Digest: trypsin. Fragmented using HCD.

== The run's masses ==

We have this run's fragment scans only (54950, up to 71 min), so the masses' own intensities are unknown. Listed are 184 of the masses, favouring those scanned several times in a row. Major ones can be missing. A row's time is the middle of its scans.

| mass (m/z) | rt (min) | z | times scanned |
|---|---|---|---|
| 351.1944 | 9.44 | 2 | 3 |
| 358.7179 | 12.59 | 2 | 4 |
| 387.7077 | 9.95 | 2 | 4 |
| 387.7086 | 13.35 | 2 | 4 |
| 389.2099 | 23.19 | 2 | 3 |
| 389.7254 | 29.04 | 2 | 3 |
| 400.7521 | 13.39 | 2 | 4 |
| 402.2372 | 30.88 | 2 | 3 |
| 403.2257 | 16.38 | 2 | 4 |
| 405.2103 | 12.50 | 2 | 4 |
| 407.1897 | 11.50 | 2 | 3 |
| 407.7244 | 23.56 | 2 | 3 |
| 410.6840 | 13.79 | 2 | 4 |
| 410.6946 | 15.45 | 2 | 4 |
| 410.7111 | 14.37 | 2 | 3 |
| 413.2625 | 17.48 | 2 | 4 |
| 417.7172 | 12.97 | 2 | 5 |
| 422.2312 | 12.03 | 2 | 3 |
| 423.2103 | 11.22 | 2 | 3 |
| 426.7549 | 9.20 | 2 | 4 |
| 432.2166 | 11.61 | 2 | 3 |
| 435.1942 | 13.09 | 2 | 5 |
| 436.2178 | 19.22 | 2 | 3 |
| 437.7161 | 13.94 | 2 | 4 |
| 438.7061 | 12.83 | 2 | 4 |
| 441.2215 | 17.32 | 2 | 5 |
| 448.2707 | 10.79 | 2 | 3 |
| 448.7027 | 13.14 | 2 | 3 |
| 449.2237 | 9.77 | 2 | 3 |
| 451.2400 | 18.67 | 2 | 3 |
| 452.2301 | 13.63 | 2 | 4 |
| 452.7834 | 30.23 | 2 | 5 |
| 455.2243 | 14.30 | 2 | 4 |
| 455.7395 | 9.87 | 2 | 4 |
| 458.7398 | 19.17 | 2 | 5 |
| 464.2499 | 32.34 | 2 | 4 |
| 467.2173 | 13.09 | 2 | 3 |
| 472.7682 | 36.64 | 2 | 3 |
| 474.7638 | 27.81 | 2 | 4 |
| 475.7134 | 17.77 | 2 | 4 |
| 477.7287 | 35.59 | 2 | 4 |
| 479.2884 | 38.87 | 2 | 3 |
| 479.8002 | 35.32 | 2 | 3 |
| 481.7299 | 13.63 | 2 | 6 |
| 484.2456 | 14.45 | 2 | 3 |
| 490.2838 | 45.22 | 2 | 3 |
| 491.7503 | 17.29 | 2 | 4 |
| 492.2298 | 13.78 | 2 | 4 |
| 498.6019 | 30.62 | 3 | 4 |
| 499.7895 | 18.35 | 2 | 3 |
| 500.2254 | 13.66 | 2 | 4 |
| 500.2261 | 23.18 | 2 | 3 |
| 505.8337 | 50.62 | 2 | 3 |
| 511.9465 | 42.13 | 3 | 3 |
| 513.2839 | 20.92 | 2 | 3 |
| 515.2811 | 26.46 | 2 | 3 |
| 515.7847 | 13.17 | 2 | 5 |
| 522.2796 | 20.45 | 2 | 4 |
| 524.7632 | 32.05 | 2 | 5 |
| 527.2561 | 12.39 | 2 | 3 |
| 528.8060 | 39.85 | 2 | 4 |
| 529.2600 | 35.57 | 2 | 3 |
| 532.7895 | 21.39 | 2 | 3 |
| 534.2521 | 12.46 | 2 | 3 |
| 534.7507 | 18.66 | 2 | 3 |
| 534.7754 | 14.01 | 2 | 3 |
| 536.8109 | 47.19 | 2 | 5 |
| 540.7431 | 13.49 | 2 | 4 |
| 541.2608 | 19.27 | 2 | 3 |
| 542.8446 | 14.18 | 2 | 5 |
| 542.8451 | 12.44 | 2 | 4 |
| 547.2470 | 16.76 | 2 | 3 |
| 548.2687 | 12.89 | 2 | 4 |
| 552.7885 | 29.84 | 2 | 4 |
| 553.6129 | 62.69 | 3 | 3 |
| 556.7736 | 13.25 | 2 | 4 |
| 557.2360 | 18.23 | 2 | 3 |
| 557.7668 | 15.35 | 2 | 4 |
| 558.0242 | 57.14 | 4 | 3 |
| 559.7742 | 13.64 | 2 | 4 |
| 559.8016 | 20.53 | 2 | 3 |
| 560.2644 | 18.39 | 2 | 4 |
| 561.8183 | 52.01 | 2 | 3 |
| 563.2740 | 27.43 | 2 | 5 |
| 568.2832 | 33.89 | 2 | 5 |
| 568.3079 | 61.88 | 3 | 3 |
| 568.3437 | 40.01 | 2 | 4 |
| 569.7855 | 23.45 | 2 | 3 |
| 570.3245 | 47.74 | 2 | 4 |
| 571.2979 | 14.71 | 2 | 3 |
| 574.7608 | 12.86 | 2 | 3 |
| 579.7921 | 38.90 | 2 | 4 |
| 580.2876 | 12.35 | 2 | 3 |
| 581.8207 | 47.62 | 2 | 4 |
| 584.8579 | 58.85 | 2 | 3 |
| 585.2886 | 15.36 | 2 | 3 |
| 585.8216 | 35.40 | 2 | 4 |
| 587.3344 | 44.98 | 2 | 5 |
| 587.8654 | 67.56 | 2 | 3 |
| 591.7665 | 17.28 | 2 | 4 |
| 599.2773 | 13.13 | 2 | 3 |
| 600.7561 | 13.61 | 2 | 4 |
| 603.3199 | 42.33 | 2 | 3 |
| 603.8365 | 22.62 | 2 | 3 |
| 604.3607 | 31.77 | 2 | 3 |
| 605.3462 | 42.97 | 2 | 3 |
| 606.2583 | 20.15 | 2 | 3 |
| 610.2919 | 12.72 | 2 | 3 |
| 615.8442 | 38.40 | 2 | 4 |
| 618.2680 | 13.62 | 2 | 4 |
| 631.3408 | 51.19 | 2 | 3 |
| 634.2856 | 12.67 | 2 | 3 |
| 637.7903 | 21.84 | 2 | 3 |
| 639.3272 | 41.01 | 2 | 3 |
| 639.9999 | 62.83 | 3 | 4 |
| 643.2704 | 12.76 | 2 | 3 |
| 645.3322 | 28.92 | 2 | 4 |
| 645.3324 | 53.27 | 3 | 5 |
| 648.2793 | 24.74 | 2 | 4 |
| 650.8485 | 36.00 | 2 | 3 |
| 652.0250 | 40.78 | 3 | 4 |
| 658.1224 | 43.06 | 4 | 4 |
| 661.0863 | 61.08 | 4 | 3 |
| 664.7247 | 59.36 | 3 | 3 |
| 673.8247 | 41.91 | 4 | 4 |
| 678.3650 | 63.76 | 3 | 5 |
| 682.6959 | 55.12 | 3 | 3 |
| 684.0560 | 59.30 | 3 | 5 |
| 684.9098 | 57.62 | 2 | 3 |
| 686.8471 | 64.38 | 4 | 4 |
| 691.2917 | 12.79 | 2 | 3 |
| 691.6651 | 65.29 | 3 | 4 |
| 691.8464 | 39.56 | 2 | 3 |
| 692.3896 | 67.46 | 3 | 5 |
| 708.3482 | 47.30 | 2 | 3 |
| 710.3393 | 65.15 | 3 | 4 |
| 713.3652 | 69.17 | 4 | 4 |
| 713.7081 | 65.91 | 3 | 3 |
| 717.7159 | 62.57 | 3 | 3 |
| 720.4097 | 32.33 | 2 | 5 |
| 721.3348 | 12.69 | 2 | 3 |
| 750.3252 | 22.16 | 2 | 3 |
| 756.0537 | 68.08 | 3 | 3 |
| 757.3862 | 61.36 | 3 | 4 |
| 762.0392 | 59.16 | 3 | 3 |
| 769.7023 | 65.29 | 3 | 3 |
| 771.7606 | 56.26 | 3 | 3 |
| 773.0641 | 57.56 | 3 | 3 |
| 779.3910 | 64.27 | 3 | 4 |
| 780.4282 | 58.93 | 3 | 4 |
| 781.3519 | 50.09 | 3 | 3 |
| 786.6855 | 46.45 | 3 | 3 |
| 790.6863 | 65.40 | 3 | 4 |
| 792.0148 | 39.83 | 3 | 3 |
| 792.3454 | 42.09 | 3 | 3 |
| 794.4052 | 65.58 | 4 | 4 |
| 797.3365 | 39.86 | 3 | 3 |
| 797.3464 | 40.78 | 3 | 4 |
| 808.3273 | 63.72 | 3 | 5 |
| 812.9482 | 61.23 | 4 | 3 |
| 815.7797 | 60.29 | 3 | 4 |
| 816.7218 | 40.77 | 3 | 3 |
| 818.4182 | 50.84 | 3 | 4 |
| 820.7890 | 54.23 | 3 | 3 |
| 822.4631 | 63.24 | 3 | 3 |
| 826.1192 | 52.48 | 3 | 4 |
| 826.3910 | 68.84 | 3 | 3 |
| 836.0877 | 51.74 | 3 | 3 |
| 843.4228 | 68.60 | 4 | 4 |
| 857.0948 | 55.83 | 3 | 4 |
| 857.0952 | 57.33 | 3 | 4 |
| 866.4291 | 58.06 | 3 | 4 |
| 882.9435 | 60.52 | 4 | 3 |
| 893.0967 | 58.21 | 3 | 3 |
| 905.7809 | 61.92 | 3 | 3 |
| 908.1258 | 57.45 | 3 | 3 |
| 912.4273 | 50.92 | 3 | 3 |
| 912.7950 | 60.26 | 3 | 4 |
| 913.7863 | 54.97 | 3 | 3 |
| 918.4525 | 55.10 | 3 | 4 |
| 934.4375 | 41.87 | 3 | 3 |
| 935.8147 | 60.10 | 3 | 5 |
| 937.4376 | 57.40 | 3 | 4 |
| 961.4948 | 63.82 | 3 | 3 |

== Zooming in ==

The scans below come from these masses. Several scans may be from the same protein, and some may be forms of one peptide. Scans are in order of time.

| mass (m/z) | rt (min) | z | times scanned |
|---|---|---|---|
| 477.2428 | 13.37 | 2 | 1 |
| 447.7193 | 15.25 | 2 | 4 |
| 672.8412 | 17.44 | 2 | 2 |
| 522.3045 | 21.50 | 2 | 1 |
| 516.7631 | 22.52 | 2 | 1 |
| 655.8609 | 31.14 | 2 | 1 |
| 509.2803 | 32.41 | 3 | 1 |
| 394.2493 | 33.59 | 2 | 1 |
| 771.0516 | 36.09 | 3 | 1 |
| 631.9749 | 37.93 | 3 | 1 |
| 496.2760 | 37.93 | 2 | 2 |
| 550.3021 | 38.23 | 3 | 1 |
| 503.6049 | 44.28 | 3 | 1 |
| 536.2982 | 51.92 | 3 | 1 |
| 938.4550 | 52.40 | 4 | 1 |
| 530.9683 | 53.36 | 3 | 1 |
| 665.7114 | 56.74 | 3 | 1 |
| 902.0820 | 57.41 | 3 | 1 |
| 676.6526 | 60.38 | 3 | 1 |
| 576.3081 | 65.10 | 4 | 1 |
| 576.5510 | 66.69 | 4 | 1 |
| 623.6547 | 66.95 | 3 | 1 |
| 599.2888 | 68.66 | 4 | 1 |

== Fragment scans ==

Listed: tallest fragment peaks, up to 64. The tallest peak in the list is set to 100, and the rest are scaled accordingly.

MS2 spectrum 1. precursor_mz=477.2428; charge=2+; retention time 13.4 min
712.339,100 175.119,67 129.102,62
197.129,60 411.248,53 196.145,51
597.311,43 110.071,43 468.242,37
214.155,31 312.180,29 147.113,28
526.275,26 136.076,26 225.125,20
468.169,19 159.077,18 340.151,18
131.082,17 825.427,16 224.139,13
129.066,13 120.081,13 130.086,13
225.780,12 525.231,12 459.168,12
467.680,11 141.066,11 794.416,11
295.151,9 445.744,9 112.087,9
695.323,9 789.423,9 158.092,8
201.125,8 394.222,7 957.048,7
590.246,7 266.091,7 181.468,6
Peak assignments: 712.339: y6+; 175.119: y1+; 411.248: y3+; 597.311: y5+; 110.071: imm H; 468.242: parent-H2O++; 214.155: a2+; 312.180: y2+; 526.275: y4+; 225.125: b2-NH3+; 340.151: b3-NH3+; 825.427: y7+; 224.139: b2-H2O+; 525.231: b5-H2O+; 295.151: y2-NH3+; 112.087: imm R-NH3; 158.092: y1-NH3+; 394.222: y3-NH3+
Putative peptide: QLDADVHR
Assignment confidence: 0.99

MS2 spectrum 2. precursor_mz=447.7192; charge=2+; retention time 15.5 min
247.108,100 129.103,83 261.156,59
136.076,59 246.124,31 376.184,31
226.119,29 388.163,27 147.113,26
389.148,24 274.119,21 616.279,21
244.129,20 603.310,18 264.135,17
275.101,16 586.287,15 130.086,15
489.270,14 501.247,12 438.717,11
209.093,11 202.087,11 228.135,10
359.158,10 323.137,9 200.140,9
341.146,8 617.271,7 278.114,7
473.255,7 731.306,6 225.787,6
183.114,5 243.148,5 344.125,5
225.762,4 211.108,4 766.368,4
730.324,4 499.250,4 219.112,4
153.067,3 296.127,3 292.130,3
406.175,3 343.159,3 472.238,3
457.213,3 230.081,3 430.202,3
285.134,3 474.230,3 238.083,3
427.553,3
Peak assignments: 129.103: y1-H2O+; 261.156: y2+; 136.076: imm Y; 376.184: y3+; 388.163: b3-H2O+; 147.113: y1+; 389.148: b3-NH3+; 274.119: b2-H2O+; 616.279: b5-H2O+; 244.129: y2-NH3+; 603.310: y5+; 264.135: a2+; 275.101: b2-NH3+; 586.287: y5-NH3+; 130.086: y1-NH3+; 489.270: y4+; 501.247: b4-H2O+; 438.717: parent-H2O++; 228.135: internal NL; 359.158: y3-NH3+; 200.140: internal NL-CO; 278.114: internal YN; 731.306: b6-NH3+; 243.148: y2-H2O+; 766.368: y6+; 730.324: b6-H2O+; 292.130: b2+; 406.175: b3+; 343.159: internal NLD; 472.238: y4-NH3+
Putative peptide: QYNLDNK
Assignment confidence: 0.99

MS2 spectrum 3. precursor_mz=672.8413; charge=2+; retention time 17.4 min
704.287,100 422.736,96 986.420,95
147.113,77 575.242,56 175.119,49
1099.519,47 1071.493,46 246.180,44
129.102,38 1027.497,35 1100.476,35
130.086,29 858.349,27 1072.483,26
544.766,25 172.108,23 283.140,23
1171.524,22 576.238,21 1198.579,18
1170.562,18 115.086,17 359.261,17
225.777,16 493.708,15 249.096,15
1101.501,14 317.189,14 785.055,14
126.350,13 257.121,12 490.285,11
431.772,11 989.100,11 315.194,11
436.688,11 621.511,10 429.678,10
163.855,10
Peak assignments: 704.287: b6+; 986.420: b9+; 147.113: y1+; 575.242: b5+; 1099.519: b10+; 246.180: y2+; 129.102: y1-H2O+; 130.086: y1-NH3+; 858.349: b8+; 283.140: internal PGQ; 1198.579: b11+; 359.261: y3+; 493.708: b9++; 429.678: b8++
Putative peptide: SRSEDEPGQIVK
Assignment confidence: 0.99

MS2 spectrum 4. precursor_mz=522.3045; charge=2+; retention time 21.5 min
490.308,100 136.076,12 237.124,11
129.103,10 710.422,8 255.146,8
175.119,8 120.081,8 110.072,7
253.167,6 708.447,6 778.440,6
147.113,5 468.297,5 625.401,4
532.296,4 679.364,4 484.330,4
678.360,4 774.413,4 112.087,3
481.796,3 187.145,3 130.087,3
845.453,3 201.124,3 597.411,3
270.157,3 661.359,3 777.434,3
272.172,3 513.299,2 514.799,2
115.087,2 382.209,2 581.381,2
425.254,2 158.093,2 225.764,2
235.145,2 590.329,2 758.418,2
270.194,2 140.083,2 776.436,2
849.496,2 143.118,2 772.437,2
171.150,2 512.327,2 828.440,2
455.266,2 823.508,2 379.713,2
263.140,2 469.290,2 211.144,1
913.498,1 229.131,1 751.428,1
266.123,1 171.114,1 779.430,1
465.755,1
Peak assignments: 490.308: parent-CH4SO++; 710.422: y6-CH4SO+; 255.146: y2-NH3+; 175.119: y1+; 253.167: b2-NH3+; 708.447: b6-CH4SO+; 468.297: y4-CH4SO+; 625.401: b5+; 532.296: y4+; 774.413: y6+; 112.087: imm R-NH3; 597.411: a5+; 272.172: y2+; 513.299: parent-H2O++; 382.209: b3-NH3+; 581.381: y5-CH4SO+; 158.093: y1-NH3+; 270.194: b2+; 772.437: b6+; 512.327: b4+; 913.498: y7-NH3+; 465.755: y7++
Putative peptide: LREILM(ox)PR
Assignment confidence: 0.99

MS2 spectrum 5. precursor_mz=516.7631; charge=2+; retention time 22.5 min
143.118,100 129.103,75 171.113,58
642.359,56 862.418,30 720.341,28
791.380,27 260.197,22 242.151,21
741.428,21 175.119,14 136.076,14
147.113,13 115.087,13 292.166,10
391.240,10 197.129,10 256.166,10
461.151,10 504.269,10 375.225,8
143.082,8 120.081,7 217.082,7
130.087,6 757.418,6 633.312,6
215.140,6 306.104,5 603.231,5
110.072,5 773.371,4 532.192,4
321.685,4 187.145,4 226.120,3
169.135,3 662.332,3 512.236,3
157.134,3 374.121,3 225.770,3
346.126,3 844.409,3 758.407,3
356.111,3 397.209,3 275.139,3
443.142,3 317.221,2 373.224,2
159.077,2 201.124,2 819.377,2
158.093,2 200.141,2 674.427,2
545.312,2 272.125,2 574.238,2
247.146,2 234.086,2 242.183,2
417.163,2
Peak assignments: 143.118: a2+; 129.103: y1-H2O+; 171.113: b2+; 862.418: y8+; 720.341: y6+; 791.380: y7+; 260.197: y2+; 242.151: b3+; 147.113: y1+; 115.087: internal AA-CO; 256.166: internal LAA; 461.151: internal SEED; 504.269: y4+; 375.225: y3+; 143.082: internal AA; 217.082: internal SE; 130.087: y1-NH3+; 633.312: y5+; 773.371: y7-H2O+; 374.121: internal EED; 346.126: internal SEE; 844.409: y8-H2O+; 356.111: internal EED-H2O; 159.077: internal AS; 417.163: internal ASEE
Putative peptide: GLAASEEDLK
Assignment confidence: 0.99

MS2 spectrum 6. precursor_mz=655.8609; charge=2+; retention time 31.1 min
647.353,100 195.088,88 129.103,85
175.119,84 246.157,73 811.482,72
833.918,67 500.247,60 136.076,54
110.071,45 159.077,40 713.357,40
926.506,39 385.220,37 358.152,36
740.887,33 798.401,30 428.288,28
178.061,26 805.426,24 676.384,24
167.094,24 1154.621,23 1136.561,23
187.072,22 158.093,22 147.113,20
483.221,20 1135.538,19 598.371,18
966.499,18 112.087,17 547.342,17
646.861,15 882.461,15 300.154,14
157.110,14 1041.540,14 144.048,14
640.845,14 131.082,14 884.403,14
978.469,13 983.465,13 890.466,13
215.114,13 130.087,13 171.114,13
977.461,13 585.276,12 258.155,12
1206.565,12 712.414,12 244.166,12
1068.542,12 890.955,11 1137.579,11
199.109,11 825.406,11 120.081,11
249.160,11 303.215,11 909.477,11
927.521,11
Peak assignments: 647.353: parent-NH3++; 175.119: y1+; 811.482: y8+; 500.247: b4+; 713.357: b6+; 926.506: y9+; 385.220: b3+; 1154.621: y11+; 158.093: y1-NH3+; 483.221: b4-NH3+; 598.371: y6+; 966.499: b9+; 112.087: imm R-NH3; 646.861: parent-H2O++; 157.110: y1-H2O+; 1041.540: y10+; 215.114: y2-NH3+; 712.414: y7+; 1137.579: y11-NH3+; 909.477: b8+
Putative peptide: RLDDVNPVGLGR
Assignment confidence: 0.99

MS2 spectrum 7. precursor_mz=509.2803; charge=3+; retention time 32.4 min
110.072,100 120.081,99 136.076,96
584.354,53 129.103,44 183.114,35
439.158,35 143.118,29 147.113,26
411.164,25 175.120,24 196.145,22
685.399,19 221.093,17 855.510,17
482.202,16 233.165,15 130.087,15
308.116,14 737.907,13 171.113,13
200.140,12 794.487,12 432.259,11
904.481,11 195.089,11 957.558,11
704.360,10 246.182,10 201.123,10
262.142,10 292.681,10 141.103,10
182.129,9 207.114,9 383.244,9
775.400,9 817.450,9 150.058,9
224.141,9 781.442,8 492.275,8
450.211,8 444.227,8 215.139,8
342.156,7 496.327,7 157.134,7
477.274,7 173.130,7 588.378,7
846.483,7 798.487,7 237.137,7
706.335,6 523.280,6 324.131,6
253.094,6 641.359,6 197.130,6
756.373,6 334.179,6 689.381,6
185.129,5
Peak assignments: 110.072: imm H; 120.081: imm F; 136.076: imm Y; 129.103: y1-H2O+; 147.113: y1+; 130.087: y1-NH3+; 200.140: a2+; 794.487: y7+; 957.558: y8+; 246.182: y2+; 383.244: y3+; 450.211: b8-H2O++; 342.156: internal FGH; 496.327: y4+
Putative peptide: QVFGHYGQLLHVK
Assignment confidence: 0.99

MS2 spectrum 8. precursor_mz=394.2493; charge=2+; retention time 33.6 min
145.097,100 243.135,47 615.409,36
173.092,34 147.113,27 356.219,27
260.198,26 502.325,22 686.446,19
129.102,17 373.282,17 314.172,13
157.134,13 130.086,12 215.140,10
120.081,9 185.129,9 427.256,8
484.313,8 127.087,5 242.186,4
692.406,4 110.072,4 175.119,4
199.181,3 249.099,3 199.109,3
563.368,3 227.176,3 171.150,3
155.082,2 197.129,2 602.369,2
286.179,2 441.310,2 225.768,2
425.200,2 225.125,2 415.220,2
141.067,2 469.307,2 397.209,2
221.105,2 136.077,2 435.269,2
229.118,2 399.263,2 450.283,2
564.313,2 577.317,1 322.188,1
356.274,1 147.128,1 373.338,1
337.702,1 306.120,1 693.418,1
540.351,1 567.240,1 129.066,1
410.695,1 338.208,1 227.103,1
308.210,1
Peak assignments: 145.097: a2+; 243.135: internal IE; 615.409: y5+; 173.092: b2+; 147.113: y1+; 356.219: internal IEL; 260.198: y2+; 502.325: y4+; 686.446: y6+; 129.102: y1-H2O+; 373.282: y3+; 314.172: internal AIE; 157.134: internal AI-CO; 130.086: y1-NH3+; 215.140: internal IE-CO; 185.129: internal AI; 427.256: internal AIEL; 484.313: y4-H2O+; 242.186: y2-H2O+; 199.181: internal LL-CO; 227.176: internal LL; 155.082: b2-H2O+; 286.179: b3+; 225.125: internal IE-H2O; 415.220: b4+; 469.307: internal IELL; 397.209: b4-H2O+; 338.208: internal IEL-H2O; 308.210: y5++
Putative peptide: TAIELLK
Assignment confidence: 0.95

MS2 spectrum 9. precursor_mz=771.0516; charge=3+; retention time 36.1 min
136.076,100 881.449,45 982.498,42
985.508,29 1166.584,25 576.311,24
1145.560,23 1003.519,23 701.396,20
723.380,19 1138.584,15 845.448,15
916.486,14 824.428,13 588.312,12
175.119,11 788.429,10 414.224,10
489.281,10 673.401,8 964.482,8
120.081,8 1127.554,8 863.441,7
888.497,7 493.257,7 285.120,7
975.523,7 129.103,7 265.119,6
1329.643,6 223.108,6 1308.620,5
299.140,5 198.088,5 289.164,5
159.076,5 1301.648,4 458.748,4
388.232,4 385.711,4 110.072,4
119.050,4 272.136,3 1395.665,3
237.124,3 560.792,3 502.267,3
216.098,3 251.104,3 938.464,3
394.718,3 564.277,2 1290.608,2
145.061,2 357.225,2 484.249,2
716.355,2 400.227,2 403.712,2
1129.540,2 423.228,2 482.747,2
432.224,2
Peak assignments: 136.076: imm Y; 881.449: y8+; 982.498: y9+; 985.508: b11-H2O+; 1166.584: b12+; 576.311: y5+; 1145.560: y10+; 1003.519: b11+; 701.396: b7+; 723.380: y6+; 1138.584: a12+; 845.448: b9+; 916.486: b10+; 824.428: y7+; 588.312: b6+; 175.119: y1+; 788.429: b8+; 414.224: b9-H2O++; 489.281: y4+; 673.401: a7+; 964.482: y9-H2O+; 120.081: imm F; 1127.554: y10-H2O+; 863.441: y8-H2O+; 888.497: a10+; 493.257: b11-H2O++; 975.523: a11+; 265.119: internal YT; 1329.643: b13+; 223.108: internal SY-CO; 1308.620: y11+; 198.088: internal SGA-H2O; 289.164: y2+; 159.076: internal AS; 1301.648: a13+; 458.748: b10++; 388.232: y3+; 385.711: b8-H2O++; 272.136: y2-NH3+; 1395.665: y12+; 237.124: internal YT-CO; 502.267: b11++; 216.098: internal SGA; 251.104: internal SY; 394.718: b8++; 564.277: y10-H2O++; 1290.608: y11-H2O+; 145.061: internal SG; 357.225: b3+; 403.712: y7-H2O++; 423.228: b9++; 482.747: y9-H2O++; 432.224: y8-H2O++
Putative peptide: RTVSSGISGASYYTGTFSTVNR
Assignment confidence: 0.99

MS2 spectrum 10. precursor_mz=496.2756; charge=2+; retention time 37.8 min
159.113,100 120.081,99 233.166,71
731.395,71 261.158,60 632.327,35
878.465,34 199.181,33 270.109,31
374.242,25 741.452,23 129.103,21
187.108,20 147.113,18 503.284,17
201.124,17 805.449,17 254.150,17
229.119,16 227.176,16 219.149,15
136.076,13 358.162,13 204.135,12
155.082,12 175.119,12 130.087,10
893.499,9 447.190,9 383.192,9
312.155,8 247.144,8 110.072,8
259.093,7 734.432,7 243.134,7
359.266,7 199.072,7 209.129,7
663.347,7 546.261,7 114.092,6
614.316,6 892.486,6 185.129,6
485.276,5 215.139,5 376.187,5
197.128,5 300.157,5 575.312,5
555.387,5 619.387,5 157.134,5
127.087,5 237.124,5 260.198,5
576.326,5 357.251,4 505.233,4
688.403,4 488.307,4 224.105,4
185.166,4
Peak assignments: 120.081: imm F; 233.166: a2+; 731.395: b6+; 261.158: b2+; 632.327: y6+; 878.465: y8+; 374.242: y4+; 129.103: y1-H2O+; 187.108: y2-NH3+; 147.113: y1+; 503.284: y5+; 201.124: internal VE-CO; 229.119: internal VE; 219.149: internal FV-CO; 358.162: internal VEE; 204.135: y2+; 130.087: y1-NH3+; 247.144: internal FV; 259.093: internal EE; 243.134: internal EL; 614.316: y6-H2O+; 485.276: y5-H2O+; 215.139: internal EL-CO; 376.187: internal FVE; 300.157: internal ELG; 505.233: internal FVEE
Putative peptide: IFVEELGGK
Assignment confidence: 0.99

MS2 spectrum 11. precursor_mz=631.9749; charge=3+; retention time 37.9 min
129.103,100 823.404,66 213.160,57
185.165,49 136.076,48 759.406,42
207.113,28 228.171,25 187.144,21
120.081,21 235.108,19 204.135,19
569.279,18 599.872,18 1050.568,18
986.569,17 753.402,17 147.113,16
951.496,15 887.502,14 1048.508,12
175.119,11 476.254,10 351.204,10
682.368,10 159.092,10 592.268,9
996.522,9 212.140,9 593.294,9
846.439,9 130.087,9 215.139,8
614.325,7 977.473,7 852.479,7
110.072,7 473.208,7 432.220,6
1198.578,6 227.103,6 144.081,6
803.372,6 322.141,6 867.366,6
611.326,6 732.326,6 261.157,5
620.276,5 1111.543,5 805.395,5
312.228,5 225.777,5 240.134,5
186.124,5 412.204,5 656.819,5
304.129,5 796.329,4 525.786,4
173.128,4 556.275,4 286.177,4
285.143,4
Peak assignments: 136.076: imm Y; 207.113: a2+; 120.081: imm F; 235.108: b2+; 569.279: y5+; 753.402: y7+; 175.119: y1+; 682.368: y6+; 996.522: y10+; 852.479: y8+; 110.072: imm H; 432.220: y4+; 1198.578: y12+; 322.141: b3+; 1111.543: y11+; 656.819: y13++; 304.129: b3-H2O+; 556.275: y11++; 285.143: y5++
Putative peptide: YASFLNSDGSVAIHAGER
Assignment confidence: 0.99

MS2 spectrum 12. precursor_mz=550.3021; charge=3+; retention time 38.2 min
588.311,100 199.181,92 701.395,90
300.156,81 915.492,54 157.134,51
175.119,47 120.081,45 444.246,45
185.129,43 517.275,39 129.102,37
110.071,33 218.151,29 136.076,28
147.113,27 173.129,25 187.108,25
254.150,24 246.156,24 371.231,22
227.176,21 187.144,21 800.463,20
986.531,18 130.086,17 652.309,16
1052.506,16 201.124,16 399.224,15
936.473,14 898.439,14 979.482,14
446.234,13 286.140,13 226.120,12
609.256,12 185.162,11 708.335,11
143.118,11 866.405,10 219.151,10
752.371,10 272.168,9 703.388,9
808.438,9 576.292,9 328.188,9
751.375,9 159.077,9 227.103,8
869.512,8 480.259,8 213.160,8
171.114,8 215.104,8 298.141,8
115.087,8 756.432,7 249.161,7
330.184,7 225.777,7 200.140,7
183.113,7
Peak assignments: 199.181: a2+; 444.246: y4+; 129.102: y1-H2O+; 110.071: imm H; 218.151: y2+; 147.113: y1+; 371.231: internal ASLV; 227.176: b2+; 130.086: y1-NH3+; 1052.506: y9+; 201.124: y2-NH3+; 808.438: y7+; 576.292: y10++; 328.188: internal LVD; 298.141: internal PEA; 200.140: y2-H2O+
Putative peptide: LIASLVDEHNIPEAK
Assignment confidence: 0.99

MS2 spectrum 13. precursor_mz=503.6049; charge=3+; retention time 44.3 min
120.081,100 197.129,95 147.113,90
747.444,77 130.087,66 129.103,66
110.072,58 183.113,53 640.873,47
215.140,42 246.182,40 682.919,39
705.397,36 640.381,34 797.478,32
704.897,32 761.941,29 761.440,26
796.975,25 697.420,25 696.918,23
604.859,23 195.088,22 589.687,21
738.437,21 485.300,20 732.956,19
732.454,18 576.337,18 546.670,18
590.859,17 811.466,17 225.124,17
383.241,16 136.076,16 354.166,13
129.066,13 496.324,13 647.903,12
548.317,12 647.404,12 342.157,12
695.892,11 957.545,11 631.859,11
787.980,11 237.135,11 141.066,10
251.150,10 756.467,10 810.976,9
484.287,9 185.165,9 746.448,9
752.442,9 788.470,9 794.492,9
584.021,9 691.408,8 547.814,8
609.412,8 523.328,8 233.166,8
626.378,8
Against scan 7, the neutral mass is about 17.03 Da lighter. Recurring here: scan 7's y1+, y2+, y3+, y4+, y7+ and y8+.
Peak assignments: 120.081: imm F; 147.113: y1+; 130.087: y1-NH3+; 129.103: y1-H2O+; 110.072: imm H; 183.113: a2+; 246.182: y2+; 383.241: y3+; 136.076: imm Y; 496.324: y4+; 342.157: internal FGH; 957.545: y8+; 794.492: y7+; 547.814: y9++; 609.412: y5+
Putative peptide: (pyro)-QVFGHYGQLLHVK
Assignment confidence: 0.99

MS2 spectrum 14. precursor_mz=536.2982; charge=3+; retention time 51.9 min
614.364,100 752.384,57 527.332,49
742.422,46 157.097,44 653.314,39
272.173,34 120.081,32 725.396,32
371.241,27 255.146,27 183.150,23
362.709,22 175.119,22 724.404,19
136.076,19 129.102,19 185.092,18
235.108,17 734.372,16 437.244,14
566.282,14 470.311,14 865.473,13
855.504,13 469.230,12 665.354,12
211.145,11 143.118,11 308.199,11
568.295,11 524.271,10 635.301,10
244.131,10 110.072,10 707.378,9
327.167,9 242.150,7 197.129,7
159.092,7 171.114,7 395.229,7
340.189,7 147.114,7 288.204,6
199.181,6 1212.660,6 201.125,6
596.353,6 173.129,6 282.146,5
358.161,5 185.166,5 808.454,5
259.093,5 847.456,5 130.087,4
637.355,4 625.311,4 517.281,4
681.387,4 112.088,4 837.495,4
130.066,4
Peak assignments: nothing assigned
Putative peptide: not identified

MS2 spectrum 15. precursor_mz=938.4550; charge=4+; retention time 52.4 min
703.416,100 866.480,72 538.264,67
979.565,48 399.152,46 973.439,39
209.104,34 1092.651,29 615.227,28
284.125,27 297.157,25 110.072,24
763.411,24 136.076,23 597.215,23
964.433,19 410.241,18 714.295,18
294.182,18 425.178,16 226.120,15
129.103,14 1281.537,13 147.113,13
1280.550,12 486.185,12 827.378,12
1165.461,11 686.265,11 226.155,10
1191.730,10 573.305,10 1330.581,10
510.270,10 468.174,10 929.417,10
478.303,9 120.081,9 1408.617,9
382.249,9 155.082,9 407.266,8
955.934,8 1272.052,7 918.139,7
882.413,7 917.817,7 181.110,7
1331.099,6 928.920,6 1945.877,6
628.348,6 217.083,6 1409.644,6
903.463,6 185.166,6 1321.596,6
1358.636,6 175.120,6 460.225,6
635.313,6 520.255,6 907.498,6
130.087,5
Peak assignments: 703.416: y6+; 866.480: y7+; 538.264: b5+; 979.565: y8+; 399.152: internal PGED; 973.439: b18++; 209.104: b2+; 1092.651: y9+; 615.227: internal PGEDSE; 284.125: internal PGE; 297.157: internal QAP; 110.072: imm H; 763.411: b7+; 136.076: imm Y; 964.433: b18-H2O++; 410.241: internal PQAI; 294.182: y2+; 425.178: b4+; 226.120: internal PQ; 129.103: y1-H2O+; 147.113: y1+; 1280.550: b24++; 486.185: internal PGEDS; 226.155: internal PK; 1191.730: y10+; 510.270: a5+; 929.417: b17-NH3++; 478.303: y4+; 120.081: imm F; 155.082: internal PG; 407.266: y3+; 181.110: a2+; 928.920: b17-H2O++; 1945.877: b18+; 217.083: internal SE; 903.463: y16++; 635.313: b6+; 520.255: b5-H2O+; 130.087: y1-NH3+
Putative peptide: HASELPKW(ox)NYDGSSTGQAPGEDSEVILYPQAIFK
Assignment confidence: 0.35

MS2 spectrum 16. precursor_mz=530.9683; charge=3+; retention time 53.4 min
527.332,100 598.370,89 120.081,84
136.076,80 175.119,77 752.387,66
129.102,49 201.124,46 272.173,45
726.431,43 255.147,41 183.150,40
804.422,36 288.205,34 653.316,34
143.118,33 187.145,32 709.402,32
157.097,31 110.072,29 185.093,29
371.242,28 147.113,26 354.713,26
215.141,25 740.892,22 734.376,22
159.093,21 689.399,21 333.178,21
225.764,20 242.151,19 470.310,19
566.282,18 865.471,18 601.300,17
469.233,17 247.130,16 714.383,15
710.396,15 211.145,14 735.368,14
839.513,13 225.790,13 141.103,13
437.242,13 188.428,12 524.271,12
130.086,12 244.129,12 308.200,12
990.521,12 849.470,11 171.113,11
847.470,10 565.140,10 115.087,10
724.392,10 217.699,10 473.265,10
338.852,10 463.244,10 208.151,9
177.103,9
Peak assignments: 527.332: y5+; 598.370: y6+; 175.119: y1+; 752.387: b7+; 272.173: y2+; 726.431: y7+; 255.147: y2-NH3+; 183.150: internal PI-CO; 653.316: b6+; 709.402: y7-NH3+; 157.097: a2+; 185.093: b2+; 371.242: y3+; 734.376: b7-H2O+; 242.151: internal IQ; 470.310: y4+; 566.282: internal PPIEE; 865.471: b8+; 469.233: internal PIEE; 211.145: internal PI; 839.513: y8+; 437.242: internal PPIE; 524.271: b5+; 308.200: internal PPI; 724.392: a7+
Putative peptide: SPPIEEVIQAGVVPR
Assignment confidence: 0.99

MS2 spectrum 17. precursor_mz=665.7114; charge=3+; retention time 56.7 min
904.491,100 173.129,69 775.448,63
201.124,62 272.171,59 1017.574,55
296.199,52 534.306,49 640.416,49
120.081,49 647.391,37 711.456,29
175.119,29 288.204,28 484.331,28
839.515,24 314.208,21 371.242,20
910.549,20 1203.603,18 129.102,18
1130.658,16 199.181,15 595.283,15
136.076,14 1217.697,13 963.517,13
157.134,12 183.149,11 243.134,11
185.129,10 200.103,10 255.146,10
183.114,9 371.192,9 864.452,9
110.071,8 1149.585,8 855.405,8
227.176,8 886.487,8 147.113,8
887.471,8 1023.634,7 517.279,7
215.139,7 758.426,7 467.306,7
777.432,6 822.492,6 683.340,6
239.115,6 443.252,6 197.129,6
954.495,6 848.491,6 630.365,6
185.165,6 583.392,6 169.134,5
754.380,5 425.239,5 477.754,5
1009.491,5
Peak assignments: 173.129: a2+; 201.124: b2+; 296.199: internal VPV; 640.416: y6+; 711.456: y7+; 175.119: y1+; 288.204: y2+; 484.331: y4+; 839.515: y8+; 910.549: y9+; 183.114: b2-H2O+; 1023.634: y10+; 822.492: y8-NH3+; 954.495: b10-H2O+; 583.392: y5+
Putative peptide: TVAITDQATALAQAGVPVIR
Assignment confidence: 0.95
Likely co-fragmented peptide: LSLLEQIYVPR, 2+, precursor 665.89. Ions: 272.171: y2+; 314.208: b3+; 371.242: y3+; 534.306: y4+; 647.391: y5+; 775.448: y6+; 904.491: y7+; 1017.574: y8+; 1130.658: y9+; 1217.697: y10+

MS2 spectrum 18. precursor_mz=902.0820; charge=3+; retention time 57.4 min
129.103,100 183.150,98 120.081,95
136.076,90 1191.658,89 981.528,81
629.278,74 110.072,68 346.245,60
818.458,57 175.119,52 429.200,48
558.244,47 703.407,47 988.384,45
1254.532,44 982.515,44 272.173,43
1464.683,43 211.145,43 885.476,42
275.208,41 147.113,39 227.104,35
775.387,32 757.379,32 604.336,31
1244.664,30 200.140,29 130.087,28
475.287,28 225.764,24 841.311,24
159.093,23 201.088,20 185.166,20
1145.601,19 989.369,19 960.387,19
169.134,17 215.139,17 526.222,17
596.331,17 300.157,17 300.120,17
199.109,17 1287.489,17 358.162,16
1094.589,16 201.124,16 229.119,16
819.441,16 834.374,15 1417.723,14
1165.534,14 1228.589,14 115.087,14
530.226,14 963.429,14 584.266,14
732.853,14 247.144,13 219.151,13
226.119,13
Peak assignments: 120.081: imm F; 136.076: imm Y; 1191.658: y10+; 981.528: y8+; 110.072: imm H; 818.458: y7+; 175.119: y1+; 988.384: b9+; 272.173: y2+; 841.311: b8+; 960.387: a9+; 596.331: y10++; 300.120: internal PDS; 1287.489: b12+; 1094.589: y9+; 1228.589: y22-H2O++
Putative peptide: N(deam)DNSHGTNFPDSPEPIYGTQFLPR
Assignment confidence: 0.35
Also possible: NDNSHGTN(deam)FPDSPEPIYGTQFLPR, probability 0.25; NDN(deam)SHGTNFPDSPEPIYGTQFLPR, probability 0.25
Too few site-determining ions to place the modification firmly.

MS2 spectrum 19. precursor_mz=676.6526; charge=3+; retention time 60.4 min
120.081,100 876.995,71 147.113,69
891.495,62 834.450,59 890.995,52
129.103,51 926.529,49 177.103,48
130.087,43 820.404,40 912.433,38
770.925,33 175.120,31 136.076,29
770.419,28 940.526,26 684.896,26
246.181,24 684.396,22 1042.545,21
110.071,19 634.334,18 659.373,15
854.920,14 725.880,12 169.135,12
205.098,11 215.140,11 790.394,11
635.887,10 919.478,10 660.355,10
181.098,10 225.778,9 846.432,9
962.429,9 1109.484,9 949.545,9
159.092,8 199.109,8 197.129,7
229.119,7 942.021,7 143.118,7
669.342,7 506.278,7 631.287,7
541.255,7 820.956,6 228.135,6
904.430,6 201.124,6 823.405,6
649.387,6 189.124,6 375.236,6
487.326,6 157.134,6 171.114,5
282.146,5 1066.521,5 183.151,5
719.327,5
Peak assignments: 120.081: imm F; 177.103: a2+; 820.404: y7+; 912.433: y15++; 175.120: y1+; 634.334: y5+; 854.920: y14++; 725.880: y12++; 205.098: b2+; 790.394: y13++; 919.478: y8+; 962.429: b8+; 1109.484: b9+; 669.342: y11++; 506.278: y4+; 375.236: y3+; 1066.521: y9+
Putative peptide: GFDEEIRDFVGEQMSLR
Assignment confidence: 0.99

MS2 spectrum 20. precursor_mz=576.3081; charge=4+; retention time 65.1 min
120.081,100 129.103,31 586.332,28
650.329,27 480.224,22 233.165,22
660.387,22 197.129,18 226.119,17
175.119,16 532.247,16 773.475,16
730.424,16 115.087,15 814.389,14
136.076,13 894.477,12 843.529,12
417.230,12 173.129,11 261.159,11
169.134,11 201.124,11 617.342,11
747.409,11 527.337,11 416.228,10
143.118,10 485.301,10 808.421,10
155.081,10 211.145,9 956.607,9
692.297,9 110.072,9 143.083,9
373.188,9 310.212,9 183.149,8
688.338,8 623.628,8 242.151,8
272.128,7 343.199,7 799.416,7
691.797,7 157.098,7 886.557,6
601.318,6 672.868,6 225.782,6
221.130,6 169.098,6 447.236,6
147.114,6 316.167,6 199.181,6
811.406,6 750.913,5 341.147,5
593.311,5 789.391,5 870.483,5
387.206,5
Peak assignments: 120.081: imm F; 586.332: y6-CH4SO+; 650.329: y6+; 480.224: y4+; 175.119: y1+; 115.087: a2+; 416.228: y4-CH4SO+; 143.083: b2+; 373.188: internal PQF; 242.151: b3+; 343.199: b4+; 601.318: y12++; 316.167: internal PAF; 593.311: y5+; 870.483: y9-CH4SO+; 387.206: internal PAFA
Putative peptide: AAVTPAFAPQFPGLNGLGISM(ox)AR
Assignment confidence: 0.90
Likely co-fragmented peptide: VPLILGIWGGK, 2+, precursor 576.86. Ions: 147.114: y1+; 197.129: b2+; 261.159: y3+; 310.212: b3+; 447.236: y4+; 617.342: y6+; 730.424: y7+

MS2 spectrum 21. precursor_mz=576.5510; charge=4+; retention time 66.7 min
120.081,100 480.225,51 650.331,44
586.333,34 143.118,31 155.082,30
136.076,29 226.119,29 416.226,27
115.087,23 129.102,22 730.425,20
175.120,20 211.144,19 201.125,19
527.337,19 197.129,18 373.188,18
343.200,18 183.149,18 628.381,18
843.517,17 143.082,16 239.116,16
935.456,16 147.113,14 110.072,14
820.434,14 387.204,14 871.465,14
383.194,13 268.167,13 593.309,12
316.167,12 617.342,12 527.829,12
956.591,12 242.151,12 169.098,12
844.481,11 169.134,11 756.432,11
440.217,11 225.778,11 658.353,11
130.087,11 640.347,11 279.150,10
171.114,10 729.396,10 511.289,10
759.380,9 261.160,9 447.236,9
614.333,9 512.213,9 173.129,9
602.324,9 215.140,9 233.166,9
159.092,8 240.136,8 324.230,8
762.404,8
Against scan 20, the neutral mass is about 0.97 Da heavier. Recurring here: that scan's b2+, b3+, b4+, y1+, y4+, y5+ and y6+.
Peak assignments: 120.081: imm F; 480.225: y4+; 650.331: y6+; 586.333: y6-CH4SO+; 416.226: y4-CH4SO+; 115.087: a2+; 175.120: y1+; 373.188: internal PQF; 343.200: b4+; 143.082: b2+; 935.456: y9+; 820.434: y8+; 387.204: internal PAFA; 871.465: y9-CH4SO+; 383.194: internal PGLN(deam); 268.167: internal PGL; 593.309: y5+; 316.167: internal PAF; 242.151: b3+; 440.217: internal PGLN(deam)G; 658.353: b7+; 640.347: b7-H2O+; 729.396: b8+; 511.289: b6+
Putative peptide: AAVTPAFAPQFPGLN(deam)GLGISM(ox)AR
Assignment confidence: 0.95

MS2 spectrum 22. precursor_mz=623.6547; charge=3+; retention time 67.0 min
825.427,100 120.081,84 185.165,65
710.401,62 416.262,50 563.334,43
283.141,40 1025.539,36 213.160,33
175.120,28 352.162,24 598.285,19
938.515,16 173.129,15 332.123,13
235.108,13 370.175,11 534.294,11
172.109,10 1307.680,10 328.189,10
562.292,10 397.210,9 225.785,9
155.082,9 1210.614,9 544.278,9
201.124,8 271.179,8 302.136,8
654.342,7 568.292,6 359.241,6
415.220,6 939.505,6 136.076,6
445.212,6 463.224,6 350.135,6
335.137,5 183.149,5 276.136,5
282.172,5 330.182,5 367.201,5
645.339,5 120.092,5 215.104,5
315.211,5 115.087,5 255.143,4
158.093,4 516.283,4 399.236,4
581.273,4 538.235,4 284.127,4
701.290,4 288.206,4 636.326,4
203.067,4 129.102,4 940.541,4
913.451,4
Peak assignments: 825.427: y7+; 120.081: imm F; 185.165: a2+; 710.401: y6+; 416.262: y4+; 563.334: y5+; 283.141: internal PGQ; 1025.539: y9+; 213.160: b2+; 175.120: y1+; 598.285: internal PGQSID; 938.515: y8+; 173.129: internal SI-CO; 332.123: internal DSF-H2O; 235.108: internal SF; 370.175: internal PGQS; 534.294: a5+; 1307.680: y12+; 328.189: b3+; 562.292: b5+; 397.210: b4-H2O+; 155.082: internal PG; 1210.614: y11+; 544.278: b5-H2O+; 201.124: internal SI; 271.179: y2-NH3+; 302.136: internal VDS; 654.342: y12++; 568.292: y10-H2O++; 359.241: y3+; 415.220: b4+; 350.135: internal DSF; 276.136: internal FGA; 282.172: y5++; 645.339: y12-H2O++; 215.104: internal VD; 158.093: y1-NH3+; 399.236: y4-NH3+; 284.127: internal VDS-H2O; 288.206: y2+; 203.067: internal DS; 913.451: b9-H2O+
Putative peptide: IVDSFPGQSIDFFGALR
Assignment confidence: 0.99

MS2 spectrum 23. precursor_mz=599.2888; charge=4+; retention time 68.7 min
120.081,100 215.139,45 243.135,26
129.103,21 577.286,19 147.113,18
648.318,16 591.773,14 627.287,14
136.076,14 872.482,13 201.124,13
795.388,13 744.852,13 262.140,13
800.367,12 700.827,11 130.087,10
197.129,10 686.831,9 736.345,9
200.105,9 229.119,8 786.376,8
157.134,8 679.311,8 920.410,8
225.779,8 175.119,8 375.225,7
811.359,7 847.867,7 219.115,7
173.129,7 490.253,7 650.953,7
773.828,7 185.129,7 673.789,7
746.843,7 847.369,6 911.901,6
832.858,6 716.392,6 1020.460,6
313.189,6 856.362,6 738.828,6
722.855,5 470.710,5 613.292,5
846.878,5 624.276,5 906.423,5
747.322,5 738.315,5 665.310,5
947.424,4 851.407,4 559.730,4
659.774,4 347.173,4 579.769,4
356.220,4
Peak assignments: 120.081: imm F; 215.139: a2+; 243.135: b2+; 129.103: y1-H2O+; 577.286: y5+; 147.113: y1+; 648.318: y6+; 201.124: internal DL-CO; 795.388: y7+; 262.140: y2+; 130.087: y1-NH3+; 200.105: internal AQ; 229.119: internal DL; 157.134: internal LA-CO; 920.410: y16++; 375.225: y3+; 811.359: y14++; 219.115: internal FA; 490.253: y4+; 185.129: internal LA; 746.843: y13++; 911.901: y16-NH3++; 313.189: internal LAQ; 846.878: y15++; 906.423: y8-NH3+; 738.315: y13-NH3++; 347.173: internal AQF; 356.220: b3+
Putative peptide: LELAQFAELEAFAQFASDLDK and a potassium ion in place of a proton (+37.956 Da), position not fixed by the fragments
Assignment confidence: 0.90

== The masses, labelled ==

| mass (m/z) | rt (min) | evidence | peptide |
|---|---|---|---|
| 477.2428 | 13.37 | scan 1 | QLDADVHR |
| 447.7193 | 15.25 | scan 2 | QYNLDNK |
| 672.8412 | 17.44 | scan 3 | SRSEDEPGQIVK |
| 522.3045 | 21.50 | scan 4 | LREILM(ox)PR |
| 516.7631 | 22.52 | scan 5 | GLAASEEDLK |
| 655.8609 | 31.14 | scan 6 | RLDDVNPVGLGR |
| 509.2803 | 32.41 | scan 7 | QVFGHYGQLLHVK |
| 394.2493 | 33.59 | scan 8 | TAIELLK |
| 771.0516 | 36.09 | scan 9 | RTVSSGISGASYYTGTFSTVNR |
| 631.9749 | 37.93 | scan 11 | YASFLNSDGSVAIHAGER |
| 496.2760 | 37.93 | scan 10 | IFVEELGGK |
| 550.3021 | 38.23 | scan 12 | LIASLVDEHNIPEAK |
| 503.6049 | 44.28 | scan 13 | (pyro)-QVFGHYGQLLHVK |
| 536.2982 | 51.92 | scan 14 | unknown |
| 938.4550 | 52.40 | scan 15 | HASELPKW(ox)NYDGSSTGQAPGEDSEVILYPQAIFK (only a guess) |
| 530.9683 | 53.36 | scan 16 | SPPIEEVIQAGVVPR |
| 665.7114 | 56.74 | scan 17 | TVAITDQATALAQAGVPVIR |
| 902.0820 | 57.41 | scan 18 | N(deam)DNSHGTNFPDSPEPIYGTQFLPR (site uncertain) |
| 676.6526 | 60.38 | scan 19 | GFDEEIRDFVGEQMSLR |
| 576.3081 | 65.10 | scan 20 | AAVTPAFAPQFPGLNGLGISM(ox)AR |
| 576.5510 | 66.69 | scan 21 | AAVTPAFAPQFPGLN(deam)GLGISM(ox)AR |
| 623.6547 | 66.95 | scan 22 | IVDSFPGQSIDFFGALR |
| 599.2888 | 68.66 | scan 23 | LELAQFAELEAFAQFASDLDK, carrying a potassium ion in place of a proton (+37.956 Da) at an undetermined site |